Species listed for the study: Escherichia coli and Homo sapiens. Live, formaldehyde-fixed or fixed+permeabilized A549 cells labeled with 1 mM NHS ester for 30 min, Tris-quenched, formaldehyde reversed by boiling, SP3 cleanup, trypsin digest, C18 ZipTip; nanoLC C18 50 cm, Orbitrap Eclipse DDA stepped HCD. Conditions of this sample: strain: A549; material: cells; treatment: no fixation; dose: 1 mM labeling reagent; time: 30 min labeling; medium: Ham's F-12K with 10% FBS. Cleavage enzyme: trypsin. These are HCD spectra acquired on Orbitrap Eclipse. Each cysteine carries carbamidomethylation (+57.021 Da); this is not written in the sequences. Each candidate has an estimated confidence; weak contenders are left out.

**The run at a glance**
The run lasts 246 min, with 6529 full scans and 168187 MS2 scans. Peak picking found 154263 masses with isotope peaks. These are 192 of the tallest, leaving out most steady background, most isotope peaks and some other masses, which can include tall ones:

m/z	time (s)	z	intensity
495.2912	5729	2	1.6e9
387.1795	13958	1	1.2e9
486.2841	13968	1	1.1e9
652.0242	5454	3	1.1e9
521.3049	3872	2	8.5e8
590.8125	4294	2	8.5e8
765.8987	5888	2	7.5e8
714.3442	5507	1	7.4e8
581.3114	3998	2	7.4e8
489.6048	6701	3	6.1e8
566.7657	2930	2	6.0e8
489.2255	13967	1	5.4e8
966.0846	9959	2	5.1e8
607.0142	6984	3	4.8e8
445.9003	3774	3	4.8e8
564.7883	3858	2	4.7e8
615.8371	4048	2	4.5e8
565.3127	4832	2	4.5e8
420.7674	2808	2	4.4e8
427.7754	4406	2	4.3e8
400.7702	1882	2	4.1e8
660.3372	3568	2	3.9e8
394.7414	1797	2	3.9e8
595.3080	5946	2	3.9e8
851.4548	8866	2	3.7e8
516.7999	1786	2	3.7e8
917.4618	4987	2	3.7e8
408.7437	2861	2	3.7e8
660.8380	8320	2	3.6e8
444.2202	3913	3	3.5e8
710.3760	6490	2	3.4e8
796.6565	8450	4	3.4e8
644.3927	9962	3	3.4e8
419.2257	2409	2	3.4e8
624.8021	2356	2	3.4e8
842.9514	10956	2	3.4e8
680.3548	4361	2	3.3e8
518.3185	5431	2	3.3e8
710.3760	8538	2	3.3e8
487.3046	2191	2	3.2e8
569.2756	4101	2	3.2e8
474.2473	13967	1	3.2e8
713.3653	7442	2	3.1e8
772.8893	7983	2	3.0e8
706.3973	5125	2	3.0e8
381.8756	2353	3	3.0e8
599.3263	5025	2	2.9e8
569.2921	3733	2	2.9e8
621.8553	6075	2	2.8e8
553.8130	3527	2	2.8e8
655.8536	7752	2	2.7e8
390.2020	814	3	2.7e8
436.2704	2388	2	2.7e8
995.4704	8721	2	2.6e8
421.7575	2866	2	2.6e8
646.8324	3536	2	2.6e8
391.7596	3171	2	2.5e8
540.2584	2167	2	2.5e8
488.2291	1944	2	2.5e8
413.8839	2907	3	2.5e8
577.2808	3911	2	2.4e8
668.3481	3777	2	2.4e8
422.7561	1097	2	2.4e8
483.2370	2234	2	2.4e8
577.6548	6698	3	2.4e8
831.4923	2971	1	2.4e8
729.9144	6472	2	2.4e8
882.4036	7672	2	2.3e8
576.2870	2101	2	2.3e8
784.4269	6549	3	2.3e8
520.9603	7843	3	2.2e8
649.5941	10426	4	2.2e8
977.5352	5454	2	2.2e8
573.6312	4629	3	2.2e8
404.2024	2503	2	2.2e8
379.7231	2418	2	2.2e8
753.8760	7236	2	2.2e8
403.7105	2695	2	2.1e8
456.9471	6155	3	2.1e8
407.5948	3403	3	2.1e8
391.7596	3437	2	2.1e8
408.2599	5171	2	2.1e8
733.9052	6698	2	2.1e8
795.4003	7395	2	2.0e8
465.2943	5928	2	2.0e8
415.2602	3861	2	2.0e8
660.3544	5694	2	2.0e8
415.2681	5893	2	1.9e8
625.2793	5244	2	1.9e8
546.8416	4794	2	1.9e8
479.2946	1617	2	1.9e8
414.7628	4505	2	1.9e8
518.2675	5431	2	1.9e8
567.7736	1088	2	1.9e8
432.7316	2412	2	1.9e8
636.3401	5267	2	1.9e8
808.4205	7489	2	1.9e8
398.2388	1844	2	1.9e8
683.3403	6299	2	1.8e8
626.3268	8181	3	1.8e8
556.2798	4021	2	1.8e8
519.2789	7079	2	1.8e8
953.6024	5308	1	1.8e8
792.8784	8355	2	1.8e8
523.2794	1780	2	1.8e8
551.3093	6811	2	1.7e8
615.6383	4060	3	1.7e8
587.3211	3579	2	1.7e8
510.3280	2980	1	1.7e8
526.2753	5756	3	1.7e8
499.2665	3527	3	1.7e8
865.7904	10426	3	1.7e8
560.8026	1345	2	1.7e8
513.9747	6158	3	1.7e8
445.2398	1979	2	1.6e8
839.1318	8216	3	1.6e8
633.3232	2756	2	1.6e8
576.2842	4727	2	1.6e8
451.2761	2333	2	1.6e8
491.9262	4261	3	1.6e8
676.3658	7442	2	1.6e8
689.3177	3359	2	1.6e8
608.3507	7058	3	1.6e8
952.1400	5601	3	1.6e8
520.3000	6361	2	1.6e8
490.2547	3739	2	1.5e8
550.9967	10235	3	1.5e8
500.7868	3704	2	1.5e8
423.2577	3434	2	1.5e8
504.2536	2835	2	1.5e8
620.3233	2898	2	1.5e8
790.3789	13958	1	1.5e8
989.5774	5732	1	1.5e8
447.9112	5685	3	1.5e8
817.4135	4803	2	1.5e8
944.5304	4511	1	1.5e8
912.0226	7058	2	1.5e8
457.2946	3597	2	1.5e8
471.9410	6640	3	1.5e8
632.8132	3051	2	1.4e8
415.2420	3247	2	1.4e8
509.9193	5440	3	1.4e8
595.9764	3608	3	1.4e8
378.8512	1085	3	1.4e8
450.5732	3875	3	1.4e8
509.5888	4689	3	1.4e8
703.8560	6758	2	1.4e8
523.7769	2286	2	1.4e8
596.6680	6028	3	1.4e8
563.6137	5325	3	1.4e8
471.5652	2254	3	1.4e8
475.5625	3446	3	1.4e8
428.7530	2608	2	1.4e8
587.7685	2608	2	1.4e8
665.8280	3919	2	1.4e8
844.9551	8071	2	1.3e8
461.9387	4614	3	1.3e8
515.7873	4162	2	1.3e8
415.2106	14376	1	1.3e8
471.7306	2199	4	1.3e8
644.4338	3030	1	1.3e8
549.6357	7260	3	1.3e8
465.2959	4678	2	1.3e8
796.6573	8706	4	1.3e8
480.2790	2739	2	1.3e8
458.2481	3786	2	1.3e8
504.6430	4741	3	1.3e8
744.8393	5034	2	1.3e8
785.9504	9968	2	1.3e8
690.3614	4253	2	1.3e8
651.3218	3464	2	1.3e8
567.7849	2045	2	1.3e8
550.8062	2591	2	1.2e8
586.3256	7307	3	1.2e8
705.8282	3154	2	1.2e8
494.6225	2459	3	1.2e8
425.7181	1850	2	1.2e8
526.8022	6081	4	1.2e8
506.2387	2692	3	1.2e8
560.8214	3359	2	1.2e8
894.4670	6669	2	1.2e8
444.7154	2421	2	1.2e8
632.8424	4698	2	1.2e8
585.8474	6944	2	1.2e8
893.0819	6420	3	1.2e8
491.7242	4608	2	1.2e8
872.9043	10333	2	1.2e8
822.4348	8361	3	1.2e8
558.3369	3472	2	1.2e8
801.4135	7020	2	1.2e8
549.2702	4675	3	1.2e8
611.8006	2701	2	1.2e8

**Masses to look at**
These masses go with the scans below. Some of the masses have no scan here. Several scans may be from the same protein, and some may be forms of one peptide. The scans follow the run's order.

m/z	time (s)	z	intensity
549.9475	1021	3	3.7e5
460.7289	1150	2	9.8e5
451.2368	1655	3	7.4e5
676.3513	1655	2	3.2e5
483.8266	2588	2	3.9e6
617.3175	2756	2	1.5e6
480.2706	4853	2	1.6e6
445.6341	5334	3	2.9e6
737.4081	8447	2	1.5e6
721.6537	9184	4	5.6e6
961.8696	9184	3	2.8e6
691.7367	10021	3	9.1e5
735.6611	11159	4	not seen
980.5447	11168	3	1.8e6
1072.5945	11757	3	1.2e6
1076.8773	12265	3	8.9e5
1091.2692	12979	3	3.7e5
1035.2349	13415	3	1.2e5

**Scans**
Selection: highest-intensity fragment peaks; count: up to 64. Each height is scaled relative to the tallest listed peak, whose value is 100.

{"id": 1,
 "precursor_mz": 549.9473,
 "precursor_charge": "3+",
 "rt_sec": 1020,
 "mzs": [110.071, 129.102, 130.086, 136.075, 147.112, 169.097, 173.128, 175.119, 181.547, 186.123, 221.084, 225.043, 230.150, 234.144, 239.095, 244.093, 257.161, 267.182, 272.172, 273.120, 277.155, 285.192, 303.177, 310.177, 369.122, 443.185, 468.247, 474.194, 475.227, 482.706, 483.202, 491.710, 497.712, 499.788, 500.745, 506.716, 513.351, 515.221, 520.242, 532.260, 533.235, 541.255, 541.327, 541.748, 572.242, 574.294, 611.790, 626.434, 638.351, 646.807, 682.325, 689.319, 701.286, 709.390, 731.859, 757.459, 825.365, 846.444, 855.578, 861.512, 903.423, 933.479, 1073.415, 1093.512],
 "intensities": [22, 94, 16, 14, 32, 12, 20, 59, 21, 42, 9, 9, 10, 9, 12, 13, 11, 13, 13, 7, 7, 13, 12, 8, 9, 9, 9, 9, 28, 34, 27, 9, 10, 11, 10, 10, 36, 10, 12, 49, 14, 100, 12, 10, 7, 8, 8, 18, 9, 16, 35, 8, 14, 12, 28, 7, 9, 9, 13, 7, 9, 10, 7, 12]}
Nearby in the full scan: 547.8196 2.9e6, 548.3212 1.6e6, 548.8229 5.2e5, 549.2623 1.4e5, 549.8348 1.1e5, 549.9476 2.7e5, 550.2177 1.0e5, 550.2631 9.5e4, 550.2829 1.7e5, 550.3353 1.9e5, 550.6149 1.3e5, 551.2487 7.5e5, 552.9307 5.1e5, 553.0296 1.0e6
Matched peaks: 147.112 -> y1; 310.177 -> y2; 468.247 -> y4; 638.351 -> y6; 709.390 -> y7; 846.444 -> y8; 933.479 -> y9; 1093.512 -> y10; 646.807 -> y12++; 682.325 -> y13++; 731.859 -> y14++; 186.123 -> b2; 285.192 -> b3; 129.102 -> y1-H2O; 130.086 -> y1-NH3; 169.097 -> b2-NH3; 267.182 -> b3-H2O; 532.260 -> b11-H2O++; 110.071 -> imm(H); 136.075 -> imm(Y)
Interpretation: GKVAAQCSHAAVSAYK
Confidence: secure
Competing matches: none found
Protein: Peptidyl-tRNA hydrolase 2, mitochondrial (PTRH2, Q9Y3E5)

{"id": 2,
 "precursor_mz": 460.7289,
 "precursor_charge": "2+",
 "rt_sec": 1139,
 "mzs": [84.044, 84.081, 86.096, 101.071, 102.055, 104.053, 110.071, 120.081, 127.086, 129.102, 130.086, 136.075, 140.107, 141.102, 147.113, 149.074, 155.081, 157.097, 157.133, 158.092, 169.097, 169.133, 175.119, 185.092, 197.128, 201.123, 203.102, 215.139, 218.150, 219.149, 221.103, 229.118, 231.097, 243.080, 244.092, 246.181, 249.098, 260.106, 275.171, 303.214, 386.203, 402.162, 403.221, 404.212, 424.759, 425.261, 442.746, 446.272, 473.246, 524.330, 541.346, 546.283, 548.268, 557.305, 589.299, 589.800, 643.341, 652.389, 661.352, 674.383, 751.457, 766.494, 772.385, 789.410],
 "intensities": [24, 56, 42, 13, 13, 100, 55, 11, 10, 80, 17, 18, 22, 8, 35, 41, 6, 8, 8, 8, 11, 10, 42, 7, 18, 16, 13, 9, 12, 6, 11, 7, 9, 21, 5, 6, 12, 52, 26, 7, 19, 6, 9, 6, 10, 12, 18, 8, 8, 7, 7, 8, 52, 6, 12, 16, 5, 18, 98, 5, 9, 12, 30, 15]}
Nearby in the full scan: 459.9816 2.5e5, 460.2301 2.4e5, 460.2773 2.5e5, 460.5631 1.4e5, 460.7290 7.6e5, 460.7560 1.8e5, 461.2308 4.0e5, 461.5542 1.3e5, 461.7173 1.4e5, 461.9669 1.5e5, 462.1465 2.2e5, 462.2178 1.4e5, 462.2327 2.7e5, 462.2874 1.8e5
Matched peaks: 147.113 -> y1; 218.150 -> y2; 275.171 -> y3; 404.212 -> y4; 548.268 -> y6; 661.352 -> y7; 789.410 -> y8; 260.106 -> b2; 129.102 -> y1-H2O; 130.086 -> y1-NH3; 201.123 -> y2-NH3; 386.203 -> y4-H2O; 643.341 -> y7-H2O; 772.385 -> y8-NH3; 243.080 -> b2-NH3; 244.092 -> internal-GEG; 84.044 -> imm(E-H2O); 84.081 -> imm(K-NH3); 86.096 -> imm(L/I); 101.071 -> imm(Q); 102.055 -> imm(E); 104.053 -> imm(M)
Interpretation: MQLSGEGAK
Confidence: secure
Competing matches: none found
Protein: Mitochondrial 2-oxoglutarate/malate carrier protein (SLC25A11, Q02978)

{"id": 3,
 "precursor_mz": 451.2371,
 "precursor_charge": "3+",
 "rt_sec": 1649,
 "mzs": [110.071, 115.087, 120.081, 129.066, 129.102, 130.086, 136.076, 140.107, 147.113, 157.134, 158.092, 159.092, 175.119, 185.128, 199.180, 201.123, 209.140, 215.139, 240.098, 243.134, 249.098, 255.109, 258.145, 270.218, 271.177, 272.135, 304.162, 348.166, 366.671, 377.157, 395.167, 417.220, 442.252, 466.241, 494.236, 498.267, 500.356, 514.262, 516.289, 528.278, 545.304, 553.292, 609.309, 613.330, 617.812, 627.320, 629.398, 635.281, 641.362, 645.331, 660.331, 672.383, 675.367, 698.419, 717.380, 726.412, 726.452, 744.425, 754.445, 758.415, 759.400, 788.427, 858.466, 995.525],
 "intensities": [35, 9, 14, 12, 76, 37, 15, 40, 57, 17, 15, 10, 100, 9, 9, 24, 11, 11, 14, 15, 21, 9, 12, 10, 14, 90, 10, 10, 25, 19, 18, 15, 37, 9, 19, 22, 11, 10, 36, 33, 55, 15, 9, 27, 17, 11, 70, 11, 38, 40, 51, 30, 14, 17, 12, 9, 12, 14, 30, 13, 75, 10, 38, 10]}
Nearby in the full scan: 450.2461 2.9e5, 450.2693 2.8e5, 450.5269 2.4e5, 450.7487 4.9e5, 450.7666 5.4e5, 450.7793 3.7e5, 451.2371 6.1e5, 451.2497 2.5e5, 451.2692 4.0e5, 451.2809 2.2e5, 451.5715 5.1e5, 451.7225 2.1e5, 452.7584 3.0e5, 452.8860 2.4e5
Matched peaks: 175.119 -> y1; 304.162 -> y2; 545.304 -> y4; 660.331 -> y5; 759.400 -> y6; 858.466 -> y7; 995.525 -> y8; 498.267 -> y8++; 494.236 -> b4; 158.092 -> y1-NH3; 528.278 -> y4-NH3; 553.292 -> y9-H2O++; 617.812 -> y10-H2O++; 201.123 -> a2; 466.241 -> a4; 377.157 -> internal-EQH-H2O; 395.167 -> internal-EQH; 110.071 -> imm(H)
Interpretation: VEQHVVDGK(prop)ER
Confidence: probable
Competing matches: none found
Protein: RNA-splicing ligase RtcB homolog (RTCB, Q9Y3I0)

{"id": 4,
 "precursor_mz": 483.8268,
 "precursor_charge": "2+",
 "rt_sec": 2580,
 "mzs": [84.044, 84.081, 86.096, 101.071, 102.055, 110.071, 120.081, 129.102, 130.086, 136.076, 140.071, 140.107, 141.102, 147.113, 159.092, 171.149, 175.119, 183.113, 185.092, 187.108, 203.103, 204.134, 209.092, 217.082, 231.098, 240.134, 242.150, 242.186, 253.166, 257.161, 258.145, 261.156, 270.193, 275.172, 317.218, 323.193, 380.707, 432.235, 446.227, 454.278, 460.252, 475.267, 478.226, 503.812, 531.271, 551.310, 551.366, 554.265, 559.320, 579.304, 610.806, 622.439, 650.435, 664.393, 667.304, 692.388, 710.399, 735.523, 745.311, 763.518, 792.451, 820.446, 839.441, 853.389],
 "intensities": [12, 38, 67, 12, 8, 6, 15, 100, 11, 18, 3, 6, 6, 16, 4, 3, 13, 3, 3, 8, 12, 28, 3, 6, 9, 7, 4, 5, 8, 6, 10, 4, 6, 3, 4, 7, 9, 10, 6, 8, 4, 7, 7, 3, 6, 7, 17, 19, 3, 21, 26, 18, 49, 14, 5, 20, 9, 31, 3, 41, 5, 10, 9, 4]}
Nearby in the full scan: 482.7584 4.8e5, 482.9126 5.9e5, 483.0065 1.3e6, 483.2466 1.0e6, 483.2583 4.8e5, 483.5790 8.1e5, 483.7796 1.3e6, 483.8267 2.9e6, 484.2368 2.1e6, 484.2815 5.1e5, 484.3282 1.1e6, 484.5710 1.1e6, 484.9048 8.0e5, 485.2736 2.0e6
Matched peaks: 204.134 -> y2; 317.218 -> y3; 270.193 -> b2; 551.366 -> b5; 650.435 -> b6; 763.518 -> b7; 187.108 -> y2-NH3; 253.166 -> b2-NH3; 622.439 -> a6; 735.523 -> a7; 84.081 -> imm(K-NH3); 86.096 -> imm(L/I)
Interpretation: LRPIAVIKG
Confidence: probable
Competing matches: none found
Protein: RNA-splicing ligase RtcB homolog (RTCB, Q9Y3I0)
Likely co-fragmented peptide: RFQFLQK/2 at m/z 483.78, with 147.113 -> y1; 275.172 -> y2; 432.235 -> b3; 579.304 -> b4; 692.388 -> b5; 820.446 -> b6

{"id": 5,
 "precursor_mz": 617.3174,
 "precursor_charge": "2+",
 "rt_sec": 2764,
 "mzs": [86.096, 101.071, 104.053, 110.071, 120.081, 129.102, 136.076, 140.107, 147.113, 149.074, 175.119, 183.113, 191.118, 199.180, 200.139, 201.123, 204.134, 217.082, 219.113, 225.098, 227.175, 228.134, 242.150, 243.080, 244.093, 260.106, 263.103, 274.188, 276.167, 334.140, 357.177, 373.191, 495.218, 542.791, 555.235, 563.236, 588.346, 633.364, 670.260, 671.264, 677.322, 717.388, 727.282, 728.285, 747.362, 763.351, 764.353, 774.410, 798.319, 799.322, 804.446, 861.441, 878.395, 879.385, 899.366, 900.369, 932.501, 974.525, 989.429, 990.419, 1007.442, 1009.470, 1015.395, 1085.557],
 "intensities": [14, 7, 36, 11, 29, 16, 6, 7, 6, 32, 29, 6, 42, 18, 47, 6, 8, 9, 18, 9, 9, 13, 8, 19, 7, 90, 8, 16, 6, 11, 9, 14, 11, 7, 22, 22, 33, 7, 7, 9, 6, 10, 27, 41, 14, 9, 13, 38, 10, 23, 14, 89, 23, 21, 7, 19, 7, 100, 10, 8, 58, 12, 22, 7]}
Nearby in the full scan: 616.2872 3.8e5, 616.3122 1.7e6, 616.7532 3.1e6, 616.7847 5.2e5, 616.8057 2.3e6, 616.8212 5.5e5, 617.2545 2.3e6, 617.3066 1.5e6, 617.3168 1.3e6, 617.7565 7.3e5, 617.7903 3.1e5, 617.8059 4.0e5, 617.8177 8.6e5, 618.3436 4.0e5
Compared with scan 2, the neutral mass is about 313.18 Da heavier. Recurring here: that scan's b2. Shifted by that mass: scan 2's y3 to 588.346 (y5 here), y4 to 717.388 (y6 here), y6 to 861.441 (y8 here), y7 to 974.525 (y9 here).
Matched peaks: 175.119 -> y1; 276.167 -> y2; 588.346 -> y5; 717.388 -> y6; 774.410 -> y7; 861.441 -> y8; 974.525 -> y9; 260.106 -> b2; 373.191 -> b3; 1085.557 -> y10-NH3; 542.791 -> y10-H2O++; 243.080 -> b2-NH3; 244.093 -> internal-GEG; 86.096 -> imm(L/I); 101.071 -> imm(Q); 104.053 -> imm(M)
Interpretation: MQLSGEGAK(prop)TR
Confidence: probable
Competing matches: none found
Protein: Mitochondrial 2-oxoglutarate/malate carrier protein (SLC25A11, Q02978)

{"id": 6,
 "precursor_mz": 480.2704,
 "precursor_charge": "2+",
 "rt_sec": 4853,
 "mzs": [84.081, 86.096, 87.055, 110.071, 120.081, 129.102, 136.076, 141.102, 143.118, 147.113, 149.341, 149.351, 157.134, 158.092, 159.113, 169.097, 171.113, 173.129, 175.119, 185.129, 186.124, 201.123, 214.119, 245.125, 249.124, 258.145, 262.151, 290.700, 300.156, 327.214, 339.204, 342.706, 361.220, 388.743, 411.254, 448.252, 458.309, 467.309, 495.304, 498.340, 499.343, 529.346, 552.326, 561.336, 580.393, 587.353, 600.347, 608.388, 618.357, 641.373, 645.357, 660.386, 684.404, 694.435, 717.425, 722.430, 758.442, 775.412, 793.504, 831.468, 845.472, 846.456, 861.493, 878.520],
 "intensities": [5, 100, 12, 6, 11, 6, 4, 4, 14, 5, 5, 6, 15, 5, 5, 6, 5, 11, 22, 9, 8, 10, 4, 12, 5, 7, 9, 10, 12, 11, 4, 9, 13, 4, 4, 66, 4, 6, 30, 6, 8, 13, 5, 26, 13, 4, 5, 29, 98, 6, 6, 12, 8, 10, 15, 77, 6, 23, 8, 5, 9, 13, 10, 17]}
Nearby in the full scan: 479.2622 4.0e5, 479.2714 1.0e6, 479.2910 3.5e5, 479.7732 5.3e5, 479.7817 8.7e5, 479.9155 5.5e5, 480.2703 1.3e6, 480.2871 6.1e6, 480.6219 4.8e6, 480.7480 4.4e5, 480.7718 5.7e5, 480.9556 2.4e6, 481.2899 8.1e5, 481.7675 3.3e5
Matched peaks: 175.119 -> y1; 529.346 -> y5; 660.386 -> y6; 775.412 -> y7; 846.456 -> y8; 185.129 -> b2; 300.156 -> b3; 158.092 -> y1-NH3; 157.134 -> a2; 86.096 -> imm(L/I)
Interpretation: LADMGIAIR
Confidence: secure
Competing matches: none found
Protein: RNA-splicing ligase RtcB homolog (RTCB, Q9Y3I0)

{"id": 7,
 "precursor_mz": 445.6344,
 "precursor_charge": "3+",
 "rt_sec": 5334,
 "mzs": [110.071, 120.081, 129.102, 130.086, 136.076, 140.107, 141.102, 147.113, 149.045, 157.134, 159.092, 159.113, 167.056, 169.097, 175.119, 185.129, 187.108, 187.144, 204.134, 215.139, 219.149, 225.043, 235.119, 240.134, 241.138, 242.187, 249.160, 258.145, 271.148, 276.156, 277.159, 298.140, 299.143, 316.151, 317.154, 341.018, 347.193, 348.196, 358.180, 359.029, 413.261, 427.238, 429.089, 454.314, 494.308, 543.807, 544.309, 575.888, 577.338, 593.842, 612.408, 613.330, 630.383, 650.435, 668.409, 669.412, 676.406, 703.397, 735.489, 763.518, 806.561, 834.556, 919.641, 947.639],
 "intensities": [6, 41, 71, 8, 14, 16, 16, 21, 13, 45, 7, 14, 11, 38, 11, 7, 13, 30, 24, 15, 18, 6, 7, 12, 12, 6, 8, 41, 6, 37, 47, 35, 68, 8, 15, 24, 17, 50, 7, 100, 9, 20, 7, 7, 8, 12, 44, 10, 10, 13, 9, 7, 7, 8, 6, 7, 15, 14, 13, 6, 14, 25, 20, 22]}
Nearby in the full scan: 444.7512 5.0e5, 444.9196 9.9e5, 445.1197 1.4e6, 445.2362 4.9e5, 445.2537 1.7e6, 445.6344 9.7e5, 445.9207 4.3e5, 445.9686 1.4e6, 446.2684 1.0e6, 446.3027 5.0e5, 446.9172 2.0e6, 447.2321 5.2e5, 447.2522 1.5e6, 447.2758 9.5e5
Matched peaks: 204.134 -> y2; 159.113 -> y3++; 575.888 -> y10++; 185.129 -> b2; 735.489 -> b6; 187.108 -> y2-NH3; 157.134 -> a2
Interpretation: AIK(prop)LRPIAVIKG
Confidence: outside chance
Competing matches: none found
Protein: RNA-splicing ligase RtcB homolog (RTCB, Q9Y3I0), if the peptide is right

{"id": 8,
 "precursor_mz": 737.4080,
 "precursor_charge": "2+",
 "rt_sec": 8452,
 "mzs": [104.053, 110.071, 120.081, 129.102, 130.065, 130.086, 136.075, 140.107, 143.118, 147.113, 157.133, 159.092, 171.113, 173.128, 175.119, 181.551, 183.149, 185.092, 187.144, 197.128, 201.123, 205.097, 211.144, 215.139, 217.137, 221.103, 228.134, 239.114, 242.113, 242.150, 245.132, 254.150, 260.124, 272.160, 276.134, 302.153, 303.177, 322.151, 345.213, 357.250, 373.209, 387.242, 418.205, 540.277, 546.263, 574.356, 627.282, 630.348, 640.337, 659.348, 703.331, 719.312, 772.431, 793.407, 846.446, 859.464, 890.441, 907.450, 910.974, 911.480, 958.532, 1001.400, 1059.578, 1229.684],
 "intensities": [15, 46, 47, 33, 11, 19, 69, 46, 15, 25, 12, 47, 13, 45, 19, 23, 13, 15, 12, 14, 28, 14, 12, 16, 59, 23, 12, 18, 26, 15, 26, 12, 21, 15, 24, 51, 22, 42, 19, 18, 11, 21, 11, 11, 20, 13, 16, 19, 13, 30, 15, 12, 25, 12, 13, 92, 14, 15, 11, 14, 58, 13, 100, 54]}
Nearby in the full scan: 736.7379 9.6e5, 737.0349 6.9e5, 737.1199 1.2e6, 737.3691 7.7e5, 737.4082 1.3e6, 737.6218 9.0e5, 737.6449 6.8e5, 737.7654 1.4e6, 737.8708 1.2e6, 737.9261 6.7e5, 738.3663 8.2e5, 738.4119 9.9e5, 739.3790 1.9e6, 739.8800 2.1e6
Matched peaks: 175.119 -> y1; 303.177 -> y3; 418.205 -> y4; 546.263 -> y5; 659.348 -> y6; 772.431 -> y7; 859.464 -> y8; 958.532 -> y9; 1059.578 -> y10; 1229.684 -> y12; 245.132 -> b2; 302.153 -> b3; 217.137 -> a2; 254.150 -> internal-GLT-H2O; 272.160 -> internal-GLT; 104.053 -> imm(M)
Interpretation: MLGLTVSLIQDAGR
Confidence: secure
Competing matches: none found
Protein: Peptidyl-tRNA hydrolase 2, mitochondrial (PTRH2, Q9Y3E5)

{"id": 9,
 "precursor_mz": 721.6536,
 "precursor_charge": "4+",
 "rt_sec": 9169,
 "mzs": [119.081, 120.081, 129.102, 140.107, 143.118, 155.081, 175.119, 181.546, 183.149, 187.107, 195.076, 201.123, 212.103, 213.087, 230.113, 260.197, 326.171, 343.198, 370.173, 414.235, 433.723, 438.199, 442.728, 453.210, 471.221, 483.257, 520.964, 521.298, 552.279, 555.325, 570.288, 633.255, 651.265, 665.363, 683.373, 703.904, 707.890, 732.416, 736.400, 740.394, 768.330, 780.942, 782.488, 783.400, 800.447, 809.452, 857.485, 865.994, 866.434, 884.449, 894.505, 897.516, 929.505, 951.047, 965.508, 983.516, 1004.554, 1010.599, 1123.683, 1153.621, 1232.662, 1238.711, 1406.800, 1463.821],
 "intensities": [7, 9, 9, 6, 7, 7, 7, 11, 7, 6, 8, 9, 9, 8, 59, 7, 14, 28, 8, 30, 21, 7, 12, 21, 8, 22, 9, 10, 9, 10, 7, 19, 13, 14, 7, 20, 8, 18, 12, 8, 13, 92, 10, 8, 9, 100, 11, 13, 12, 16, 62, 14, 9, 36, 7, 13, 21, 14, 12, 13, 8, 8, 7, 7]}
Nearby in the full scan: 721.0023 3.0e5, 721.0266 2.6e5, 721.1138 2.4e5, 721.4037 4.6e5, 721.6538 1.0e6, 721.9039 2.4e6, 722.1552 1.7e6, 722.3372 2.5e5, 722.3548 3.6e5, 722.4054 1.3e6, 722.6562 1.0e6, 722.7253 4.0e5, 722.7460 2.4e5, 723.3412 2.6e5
Matched peaks: 260.197 -> y2; 555.325 -> y5; 782.488 -> y7; 897.516 -> y8; 1010.599 -> y9; 1123.683 -> y10; 1238.711 -> y11; 1406.800 -> y13; 703.904 -> y13++; 1463.821 -> y14; 732.416 -> y14++; 780.942 -> y15++; 520.964 -> y15+++; 809.452 -> y16++; 865.994 -> y17++; 894.505 -> y18++; 951.047 -> y19++; 230.113 -> b2; 343.198 -> b3; 414.235 -> b4; 783.400 -> b8; 884.449 -> b9; 983.516 -> b10; 1153.621 -> b12; 129.102 -> y1-H2O; 800.447 -> y16-H2O++; 857.485 -> y17-NH3++; 212.103 -> b2-H2O; 213.087 -> b2-NH3; 326.171 -> b3-NH3; 866.434 -> b9-H2O; 965.508 -> b10-H2O; 155.081 -> internal-PG; 201.123 -> internal-TV; 370.173 -> internal-PGSQ; 438.199 -> internal-PGPAD; 471.221 -> internal-PGSQT; 570.288 -> internal-PGSQTV; 521.298 -> y15+++ 13C
Interpretation: TQIAPGSQTVLGIGPGPADLIDKVTGHLK
Confidence: secure
Competing matches: none found
Protein: Peptidyl-tRNA hydrolase 2, mitochondrial (PTRH2, Q9Y3E5)

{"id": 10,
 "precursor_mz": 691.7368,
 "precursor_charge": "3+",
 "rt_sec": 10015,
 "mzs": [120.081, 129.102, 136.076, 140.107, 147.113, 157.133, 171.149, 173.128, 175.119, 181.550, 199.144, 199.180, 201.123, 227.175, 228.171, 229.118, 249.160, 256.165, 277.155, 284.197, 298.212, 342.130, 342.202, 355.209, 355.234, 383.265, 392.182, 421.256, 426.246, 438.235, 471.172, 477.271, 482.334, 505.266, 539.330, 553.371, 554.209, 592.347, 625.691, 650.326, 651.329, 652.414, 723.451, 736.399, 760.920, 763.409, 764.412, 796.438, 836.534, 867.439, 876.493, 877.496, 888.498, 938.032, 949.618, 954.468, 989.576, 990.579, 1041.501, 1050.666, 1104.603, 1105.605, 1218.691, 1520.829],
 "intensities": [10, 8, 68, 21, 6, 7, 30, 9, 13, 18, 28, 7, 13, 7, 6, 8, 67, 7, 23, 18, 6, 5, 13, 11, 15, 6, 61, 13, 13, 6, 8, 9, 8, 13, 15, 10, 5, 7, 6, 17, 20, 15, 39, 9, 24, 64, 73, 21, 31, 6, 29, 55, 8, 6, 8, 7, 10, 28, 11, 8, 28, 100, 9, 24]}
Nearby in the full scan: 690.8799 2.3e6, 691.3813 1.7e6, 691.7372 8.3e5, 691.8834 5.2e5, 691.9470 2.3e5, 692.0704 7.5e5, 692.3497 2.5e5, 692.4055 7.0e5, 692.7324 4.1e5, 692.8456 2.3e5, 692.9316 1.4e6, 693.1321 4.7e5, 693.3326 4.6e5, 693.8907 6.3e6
Matched peaks: 147.113 -> y1; 355.209 -> y3; 426.246 -> y4; 539.330 -> y5; 652.414 -> y6; 723.451 -> y7; 836.534 -> y8; 949.618 -> y9; 1050.666 -> y10; 1520.829 -> y14; 760.920 -> y14++; 796.438 -> y15++; 888.498 -> y16++; 938.032 -> y17++; 625.691 -> y17+++; 199.144 -> b2; 298.212 -> b3; 482.334 -> b4; 553.371 -> b5; 129.102 -> y1-H2O; 201.123 -> y2-NH3; 171.149 -> a2; 342.130 -> internal-PDE; 355.234 -> internal-VK(prop)A; 383.265 -> internal-VVK(prop); 471.172 -> internal-PDEE
Interpretation: VVVK(prop)APDEETLIALLAHAK
Confidence: probable
Competing matches: none found
Protein: Peptidyl-tRNA hydrolase 2, mitochondrial (PTRH2, Q9Y3E5)

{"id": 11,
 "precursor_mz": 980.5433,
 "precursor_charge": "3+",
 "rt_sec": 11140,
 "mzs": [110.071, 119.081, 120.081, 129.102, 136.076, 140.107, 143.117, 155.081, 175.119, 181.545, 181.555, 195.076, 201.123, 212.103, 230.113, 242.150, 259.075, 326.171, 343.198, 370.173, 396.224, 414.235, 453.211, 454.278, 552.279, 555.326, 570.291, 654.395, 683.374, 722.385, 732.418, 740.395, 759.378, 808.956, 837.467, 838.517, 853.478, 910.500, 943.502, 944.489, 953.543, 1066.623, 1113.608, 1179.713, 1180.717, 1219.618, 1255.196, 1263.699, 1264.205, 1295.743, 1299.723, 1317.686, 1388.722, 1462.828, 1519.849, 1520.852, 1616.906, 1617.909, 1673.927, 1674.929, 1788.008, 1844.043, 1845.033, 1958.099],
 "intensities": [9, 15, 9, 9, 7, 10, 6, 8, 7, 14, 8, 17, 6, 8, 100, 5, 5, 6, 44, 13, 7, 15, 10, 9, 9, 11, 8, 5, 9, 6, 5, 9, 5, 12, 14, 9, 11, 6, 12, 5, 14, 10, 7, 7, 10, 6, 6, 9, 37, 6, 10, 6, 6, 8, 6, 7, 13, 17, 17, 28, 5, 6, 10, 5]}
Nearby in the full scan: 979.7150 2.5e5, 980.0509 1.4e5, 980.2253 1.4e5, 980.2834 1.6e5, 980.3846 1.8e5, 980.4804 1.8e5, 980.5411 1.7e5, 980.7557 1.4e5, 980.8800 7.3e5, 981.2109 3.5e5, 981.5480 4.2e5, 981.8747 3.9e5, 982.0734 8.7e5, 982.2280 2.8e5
Compared with scan 9, this peptide measures about 56.02 Da heavier. The peaks in common include scan 9's b2, b3, b4 and y5. Moved by the same mass: that scan's y7 to 838.517, y8 to 953.543, y9 to 1066.623, y10 to 1179.713, y13 to 1462.828.
Matched peaks: 454.278 -> y4; 555.326 -> y5; 654.395 -> y6; 838.517 -> y7; 953.543 -> y8; 1066.623 -> y9; 1179.713 -> y10; 1462.828 -> y13; 1519.849 -> y14; 1616.906 -> y15; 808.956 -> y15++; 1673.927 -> y16; 837.467 -> y16++; 1844.043 -> y18; 1263.699 -> y25++; 230.113 -> b2; 343.198 -> b3; 414.235 -> b4; 129.102 -> y1-H2O; 1255.196 -> y25-NH3++; 212.103 -> b2-H2O; 326.171 -> b3-NH3; 396.224 -> b4-H2O; 155.081 -> internal-PG; 201.123 -> internal-TV; 242.150 -> internal-QI; 370.173 -> internal-PGSQ; 570.291 -> internal-PGSQTV; 110.071 -> imm(H); 1520.852 -> y14 13C; 1617.909 -> y15 13C; 1674.929 -> y16 13C; 1845.033 -> y18 13C
Interpretation: TQIAPGSQTVLGIGPGPADLIDK(prop)VTGHLK
Confidence: probable
Competing matches: none found
Protein: Peptidyl-tRNA hydrolase 2, mitochondrial (PTRH2, Q9Y3E5)

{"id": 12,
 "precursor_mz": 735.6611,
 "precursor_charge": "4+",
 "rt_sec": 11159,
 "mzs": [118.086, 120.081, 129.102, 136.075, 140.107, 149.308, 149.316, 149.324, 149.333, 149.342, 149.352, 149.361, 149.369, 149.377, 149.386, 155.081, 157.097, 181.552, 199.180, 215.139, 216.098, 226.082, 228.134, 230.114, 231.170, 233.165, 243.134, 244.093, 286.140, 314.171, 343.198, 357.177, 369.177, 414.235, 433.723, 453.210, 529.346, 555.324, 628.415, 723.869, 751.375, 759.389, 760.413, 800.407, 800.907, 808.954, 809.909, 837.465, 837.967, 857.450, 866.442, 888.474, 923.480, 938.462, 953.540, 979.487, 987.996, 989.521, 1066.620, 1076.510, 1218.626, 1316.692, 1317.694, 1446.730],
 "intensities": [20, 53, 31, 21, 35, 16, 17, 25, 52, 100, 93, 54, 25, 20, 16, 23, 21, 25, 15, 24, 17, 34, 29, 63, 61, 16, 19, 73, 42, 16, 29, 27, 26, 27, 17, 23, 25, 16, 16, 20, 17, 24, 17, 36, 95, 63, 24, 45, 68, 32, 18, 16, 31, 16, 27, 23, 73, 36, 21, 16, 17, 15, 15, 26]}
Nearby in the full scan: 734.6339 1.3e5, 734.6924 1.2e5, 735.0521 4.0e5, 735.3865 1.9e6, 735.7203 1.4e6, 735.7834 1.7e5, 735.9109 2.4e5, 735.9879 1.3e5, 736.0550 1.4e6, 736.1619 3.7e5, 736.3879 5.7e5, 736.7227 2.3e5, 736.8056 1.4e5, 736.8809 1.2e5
Matched peaks: 555.324 -> y5; 953.540 -> y8; 1066.620 -> y9; 808.954 -> y15++; 837.465 -> y16++; 230.114 -> b2; 343.198 -> b3; 414.235 -> b4; 129.102 -> y1-H2O; 866.442 -> b9-H2O; 837.967 -> y16++ 13C
Interpretation: TQIAPGSQTVLGIGPGPADLIDK(prop)VTGHLK
Confidence: outside chance
Competing matches: none found
Protein: Peptidyl-tRNA hydrolase 2, mitochondrial (PTRH2, Q9Y3E5), if the peptide is right

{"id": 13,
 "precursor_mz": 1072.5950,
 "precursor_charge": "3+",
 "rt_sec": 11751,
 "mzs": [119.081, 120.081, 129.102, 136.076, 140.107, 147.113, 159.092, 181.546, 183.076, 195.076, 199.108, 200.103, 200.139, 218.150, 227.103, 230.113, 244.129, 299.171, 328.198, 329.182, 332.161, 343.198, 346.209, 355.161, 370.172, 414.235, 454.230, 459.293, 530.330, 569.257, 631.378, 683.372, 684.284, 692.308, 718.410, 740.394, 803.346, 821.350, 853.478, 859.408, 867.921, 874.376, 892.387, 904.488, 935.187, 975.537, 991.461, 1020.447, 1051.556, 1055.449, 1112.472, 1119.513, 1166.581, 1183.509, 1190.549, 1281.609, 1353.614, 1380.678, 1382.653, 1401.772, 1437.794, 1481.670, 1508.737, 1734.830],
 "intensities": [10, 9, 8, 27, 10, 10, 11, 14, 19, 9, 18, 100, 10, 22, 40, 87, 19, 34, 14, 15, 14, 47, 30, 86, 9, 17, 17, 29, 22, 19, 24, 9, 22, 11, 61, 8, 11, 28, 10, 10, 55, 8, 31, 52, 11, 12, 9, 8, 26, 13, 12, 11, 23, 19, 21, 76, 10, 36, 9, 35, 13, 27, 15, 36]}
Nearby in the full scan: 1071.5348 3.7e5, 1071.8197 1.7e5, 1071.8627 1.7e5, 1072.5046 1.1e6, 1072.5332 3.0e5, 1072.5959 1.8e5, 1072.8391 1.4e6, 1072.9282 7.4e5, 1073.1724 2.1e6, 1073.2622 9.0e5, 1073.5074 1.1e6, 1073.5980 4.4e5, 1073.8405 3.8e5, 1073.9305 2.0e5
Matched peaks: 975.537 -> y18++; 1401.772 -> y27++; 230.113 -> b2; 343.198 -> b3; 414.235 -> b4; 136.076 -> imm(Y)
Interpretation: TQIAPGSQTVLGIGPGPADLIDKVTGHLK(prop)LY
Confidence: outside chance
Competing matches: TQIAPGSQTVLGIGPGPADLIDK(prop)VTGHLKLY [outside chance]
Positional isomers that this scan does not fully resolve.
Protein: Peptidyl-tRNA hydrolase 2, mitochondrial (PTRH2, Q9Y3E5), if the peptide is right

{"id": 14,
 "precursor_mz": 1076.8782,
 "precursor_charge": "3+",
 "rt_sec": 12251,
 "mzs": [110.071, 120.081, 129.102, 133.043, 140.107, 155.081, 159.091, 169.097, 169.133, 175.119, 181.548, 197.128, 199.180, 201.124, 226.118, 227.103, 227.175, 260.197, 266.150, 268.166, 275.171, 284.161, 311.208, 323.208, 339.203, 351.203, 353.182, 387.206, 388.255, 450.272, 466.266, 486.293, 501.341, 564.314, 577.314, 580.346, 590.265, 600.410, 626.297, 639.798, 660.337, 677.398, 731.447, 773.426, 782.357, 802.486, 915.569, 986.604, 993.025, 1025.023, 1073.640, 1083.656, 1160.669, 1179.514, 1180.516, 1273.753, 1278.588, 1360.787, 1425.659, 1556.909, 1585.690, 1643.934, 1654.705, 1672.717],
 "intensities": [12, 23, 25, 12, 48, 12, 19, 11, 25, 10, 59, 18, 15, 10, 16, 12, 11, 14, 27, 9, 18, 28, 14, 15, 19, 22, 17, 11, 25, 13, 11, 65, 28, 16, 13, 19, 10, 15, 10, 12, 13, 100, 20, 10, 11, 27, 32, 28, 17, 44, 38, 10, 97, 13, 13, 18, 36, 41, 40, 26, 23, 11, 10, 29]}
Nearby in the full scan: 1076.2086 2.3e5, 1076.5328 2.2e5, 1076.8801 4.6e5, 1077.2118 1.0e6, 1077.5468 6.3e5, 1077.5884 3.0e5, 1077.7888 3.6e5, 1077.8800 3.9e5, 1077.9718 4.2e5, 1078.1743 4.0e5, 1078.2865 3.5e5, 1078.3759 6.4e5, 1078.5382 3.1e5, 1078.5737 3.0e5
Matched peaks: 275.171 -> y3; 388.255 -> y4; 501.341 -> y5; 600.410 -> y6; 731.447 -> y7; 802.486 -> y8; 915.569 -> y9; 986.604 -> y10; 1073.640 -> y11; 1160.669 -> y12; 1273.753 -> y13; 1360.787 -> y14; 1556.909 -> y16; 1643.934 -> y17; 227.175 -> b2; 387.206 -> b3; 1179.514 -> b10; 590.265 -> b10++; 1278.588 -> b11; 639.798 -> b11++; 1425.659 -> b12; 1585.690 -> b13; 1672.717 -> b14; 129.102 -> y1-H2O; 201.124 -> y2-NH3; 1654.705 -> b14-H2O; 199.180 -> a2; 169.133 -> internal-PV-CO; 197.128 -> internal-PV; 266.150 -> internal-SPV-H2O; 284.161 -> internal-SPV; 110.071 -> imm(H); 120.081 -> imm(F); 133.043 -> imm(C(cam)); 1180.516 -> b10 13C
Interpretation: ILCQDNPSHNVFCSPVSISSALAMVLLGAK
Confidence: secure
Competing matches: none found
Protein: Serpin B9 (SERPINB9, P50453)

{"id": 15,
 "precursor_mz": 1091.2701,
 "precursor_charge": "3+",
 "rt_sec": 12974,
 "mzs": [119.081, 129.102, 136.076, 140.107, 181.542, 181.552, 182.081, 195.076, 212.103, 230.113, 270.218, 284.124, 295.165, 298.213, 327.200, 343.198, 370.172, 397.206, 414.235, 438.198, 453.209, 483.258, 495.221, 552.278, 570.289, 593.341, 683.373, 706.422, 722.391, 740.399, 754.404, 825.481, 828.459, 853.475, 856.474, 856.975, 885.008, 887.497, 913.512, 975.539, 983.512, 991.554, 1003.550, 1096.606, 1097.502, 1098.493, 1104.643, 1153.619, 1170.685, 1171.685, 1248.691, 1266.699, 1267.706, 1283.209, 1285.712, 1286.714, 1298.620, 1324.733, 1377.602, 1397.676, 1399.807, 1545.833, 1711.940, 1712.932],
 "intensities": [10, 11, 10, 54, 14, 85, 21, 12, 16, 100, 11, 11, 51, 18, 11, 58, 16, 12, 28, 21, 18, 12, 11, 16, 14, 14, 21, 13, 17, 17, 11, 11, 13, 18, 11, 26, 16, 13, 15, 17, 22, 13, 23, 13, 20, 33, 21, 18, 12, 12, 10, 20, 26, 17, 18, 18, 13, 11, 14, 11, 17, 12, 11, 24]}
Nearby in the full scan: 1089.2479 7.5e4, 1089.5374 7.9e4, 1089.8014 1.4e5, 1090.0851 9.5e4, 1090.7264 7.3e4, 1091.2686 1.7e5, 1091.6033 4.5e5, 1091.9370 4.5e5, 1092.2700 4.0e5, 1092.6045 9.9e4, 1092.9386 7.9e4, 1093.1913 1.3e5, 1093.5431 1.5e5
Matched peaks: 182.081 -> y1; 295.165 -> y2; 887.497 -> y7; 1170.685 -> y9; 1285.712 -> y10; 1003.550 -> y18++; 230.113 -> b2; 343.198 -> b3; 414.235 -> b4; 983.512 -> b10; 1096.606 -> b11; 1153.619 -> b12; 1266.699 -> b13; 1267.706 -> y10-H2O; 212.103 -> b2-H2O; 397.206 -> b4-NH3; 1248.691 -> b13-H2O; 284.124 -> internal-PAD; 370.172 -> internal-PGSQ; 438.198 -> internal-PGPAD; 570.289 -> internal-PGSQTV; 136.076 -> imm(Y); 1171.685 -> y9 13C; 1286.714 -> y10 13C
Interpretation: TQIAPGSQTVLGIGPGPADLIDK(prop)VTGHLK(prop)LY
Confidence: uncertain
Competing matches: none found
Protein: Peptidyl-tRNA hydrolase 2, mitochondrial (PTRH2, Q9Y3E5), if the peptide is right

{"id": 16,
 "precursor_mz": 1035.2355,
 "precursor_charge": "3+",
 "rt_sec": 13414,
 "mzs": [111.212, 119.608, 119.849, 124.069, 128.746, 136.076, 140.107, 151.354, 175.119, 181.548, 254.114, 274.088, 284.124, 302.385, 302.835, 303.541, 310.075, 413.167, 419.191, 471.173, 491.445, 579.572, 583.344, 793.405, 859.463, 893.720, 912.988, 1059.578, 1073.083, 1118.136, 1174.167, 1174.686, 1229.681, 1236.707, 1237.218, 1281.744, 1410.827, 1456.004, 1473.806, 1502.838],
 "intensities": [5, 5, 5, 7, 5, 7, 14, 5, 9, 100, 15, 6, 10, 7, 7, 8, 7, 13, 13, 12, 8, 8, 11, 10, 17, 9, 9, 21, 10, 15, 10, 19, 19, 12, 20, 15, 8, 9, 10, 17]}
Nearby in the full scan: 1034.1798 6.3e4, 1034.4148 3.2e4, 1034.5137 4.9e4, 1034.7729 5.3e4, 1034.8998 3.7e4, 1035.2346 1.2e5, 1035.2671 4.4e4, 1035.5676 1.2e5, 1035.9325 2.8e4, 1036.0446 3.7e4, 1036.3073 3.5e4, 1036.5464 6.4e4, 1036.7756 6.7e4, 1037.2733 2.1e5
Matched peaks: 175.119 -> y1; 859.463 -> y8; 1059.578 -> y10; 1229.681 -> y12; 1473.806 -> y14; 284.124 -> b3; 413.167 -> b4; 1073.083 -> b20++; 471.173 -> internal-PDEE
Interpretation: APDEETLIALLAHAK(prop)MLGLTVSLIQDAGR at M+1
Confidence: uncertain
Competing matches: none found
Protein: Peptidyl-tRNA hydrolase 2, mitochondrial (PTRH2, Q9Y3E5), if the peptide is right

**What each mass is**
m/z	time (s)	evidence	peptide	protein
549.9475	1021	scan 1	GKVAAQCSHAAVSAYK	PTRH2
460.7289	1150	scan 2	MQLSGEGAK	SLC25A11
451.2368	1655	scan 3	VEQHVVDGK(prop)ER	RTCB
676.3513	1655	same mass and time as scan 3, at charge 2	VEQHVVDGK(prop)ER	RTCB
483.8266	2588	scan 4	LRPIAVIKG	RTCB
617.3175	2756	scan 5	MQLSGEGAK(prop)TR	SLC25A11
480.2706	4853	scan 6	LADMGIAIR	RTCB
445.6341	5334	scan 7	AIK(prop)LRPIAVIKG (only a guess)	RTCB, if the peptide is right
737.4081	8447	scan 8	MLGLTVSLIQDAGR	PTRH2
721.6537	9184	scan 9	TQIAPGSQTVLGIGPGPADLIDKVTGHLK	PTRH2
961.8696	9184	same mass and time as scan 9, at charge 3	TQIAPGSQTVLGIGPGPADLIDKVTGHLK	PTRH2
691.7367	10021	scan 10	VVVK(prop)APDEETLIALLAHAK	PTRH2
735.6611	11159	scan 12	TQIAPGSQTVLGIGPGPADLIDK(prop)VTGHLK (only a guess)	PTRH2, if the peptide is right
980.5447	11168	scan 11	TQIAPGSQTVLGIGPGPADLIDK(prop)VTGHLK	PTRH2
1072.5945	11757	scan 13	TQIAPGSQTVLGIGPGPADLIDKVTGHLK(prop)LY (only a guess)	PTRH2, if the peptide is right
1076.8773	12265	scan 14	ILCQDNPSHNVFCSPVSISSALAMVLLGAK	SERPINB9
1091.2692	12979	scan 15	TQIAPGSQTVLGIGPGPADLIDK(prop)VTGHLK(prop)LY (only a guess)	PTRH2, if the peptide is right
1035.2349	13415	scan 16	APDEETLIALLAHAK(prop)MLGLTVSLIQDAGR at M+1 (only a guess)	PTRH2, if the peptide is right

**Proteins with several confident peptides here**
- Scans 1, 8, 9, 10 and 11: 4 peptides of Peptidyl-tRNA hydrolase 2, mitochondrial (PTRH2, Q9Y3E5). These scans cover residues 80-95 and 116-177 of its 179 residues. Scans 12, 13, 15 and 16 may belong here too.
- Scans 2 and 5: 2 peptides of Mitochondrial 2-oxoglutarate/malate carrier protein (SLC25A11, Q02978). These scans cover residues 49-59 of its 314 residues.
- Scans 3, 4 and 6: 3 peptides of RNA-splicing ligase RtcB homolog (RTCB, Q9Y3I0). These scans cover residues 358-368, 452-460 and 497-505 of its 505 residues. Scan 7 may belong here too.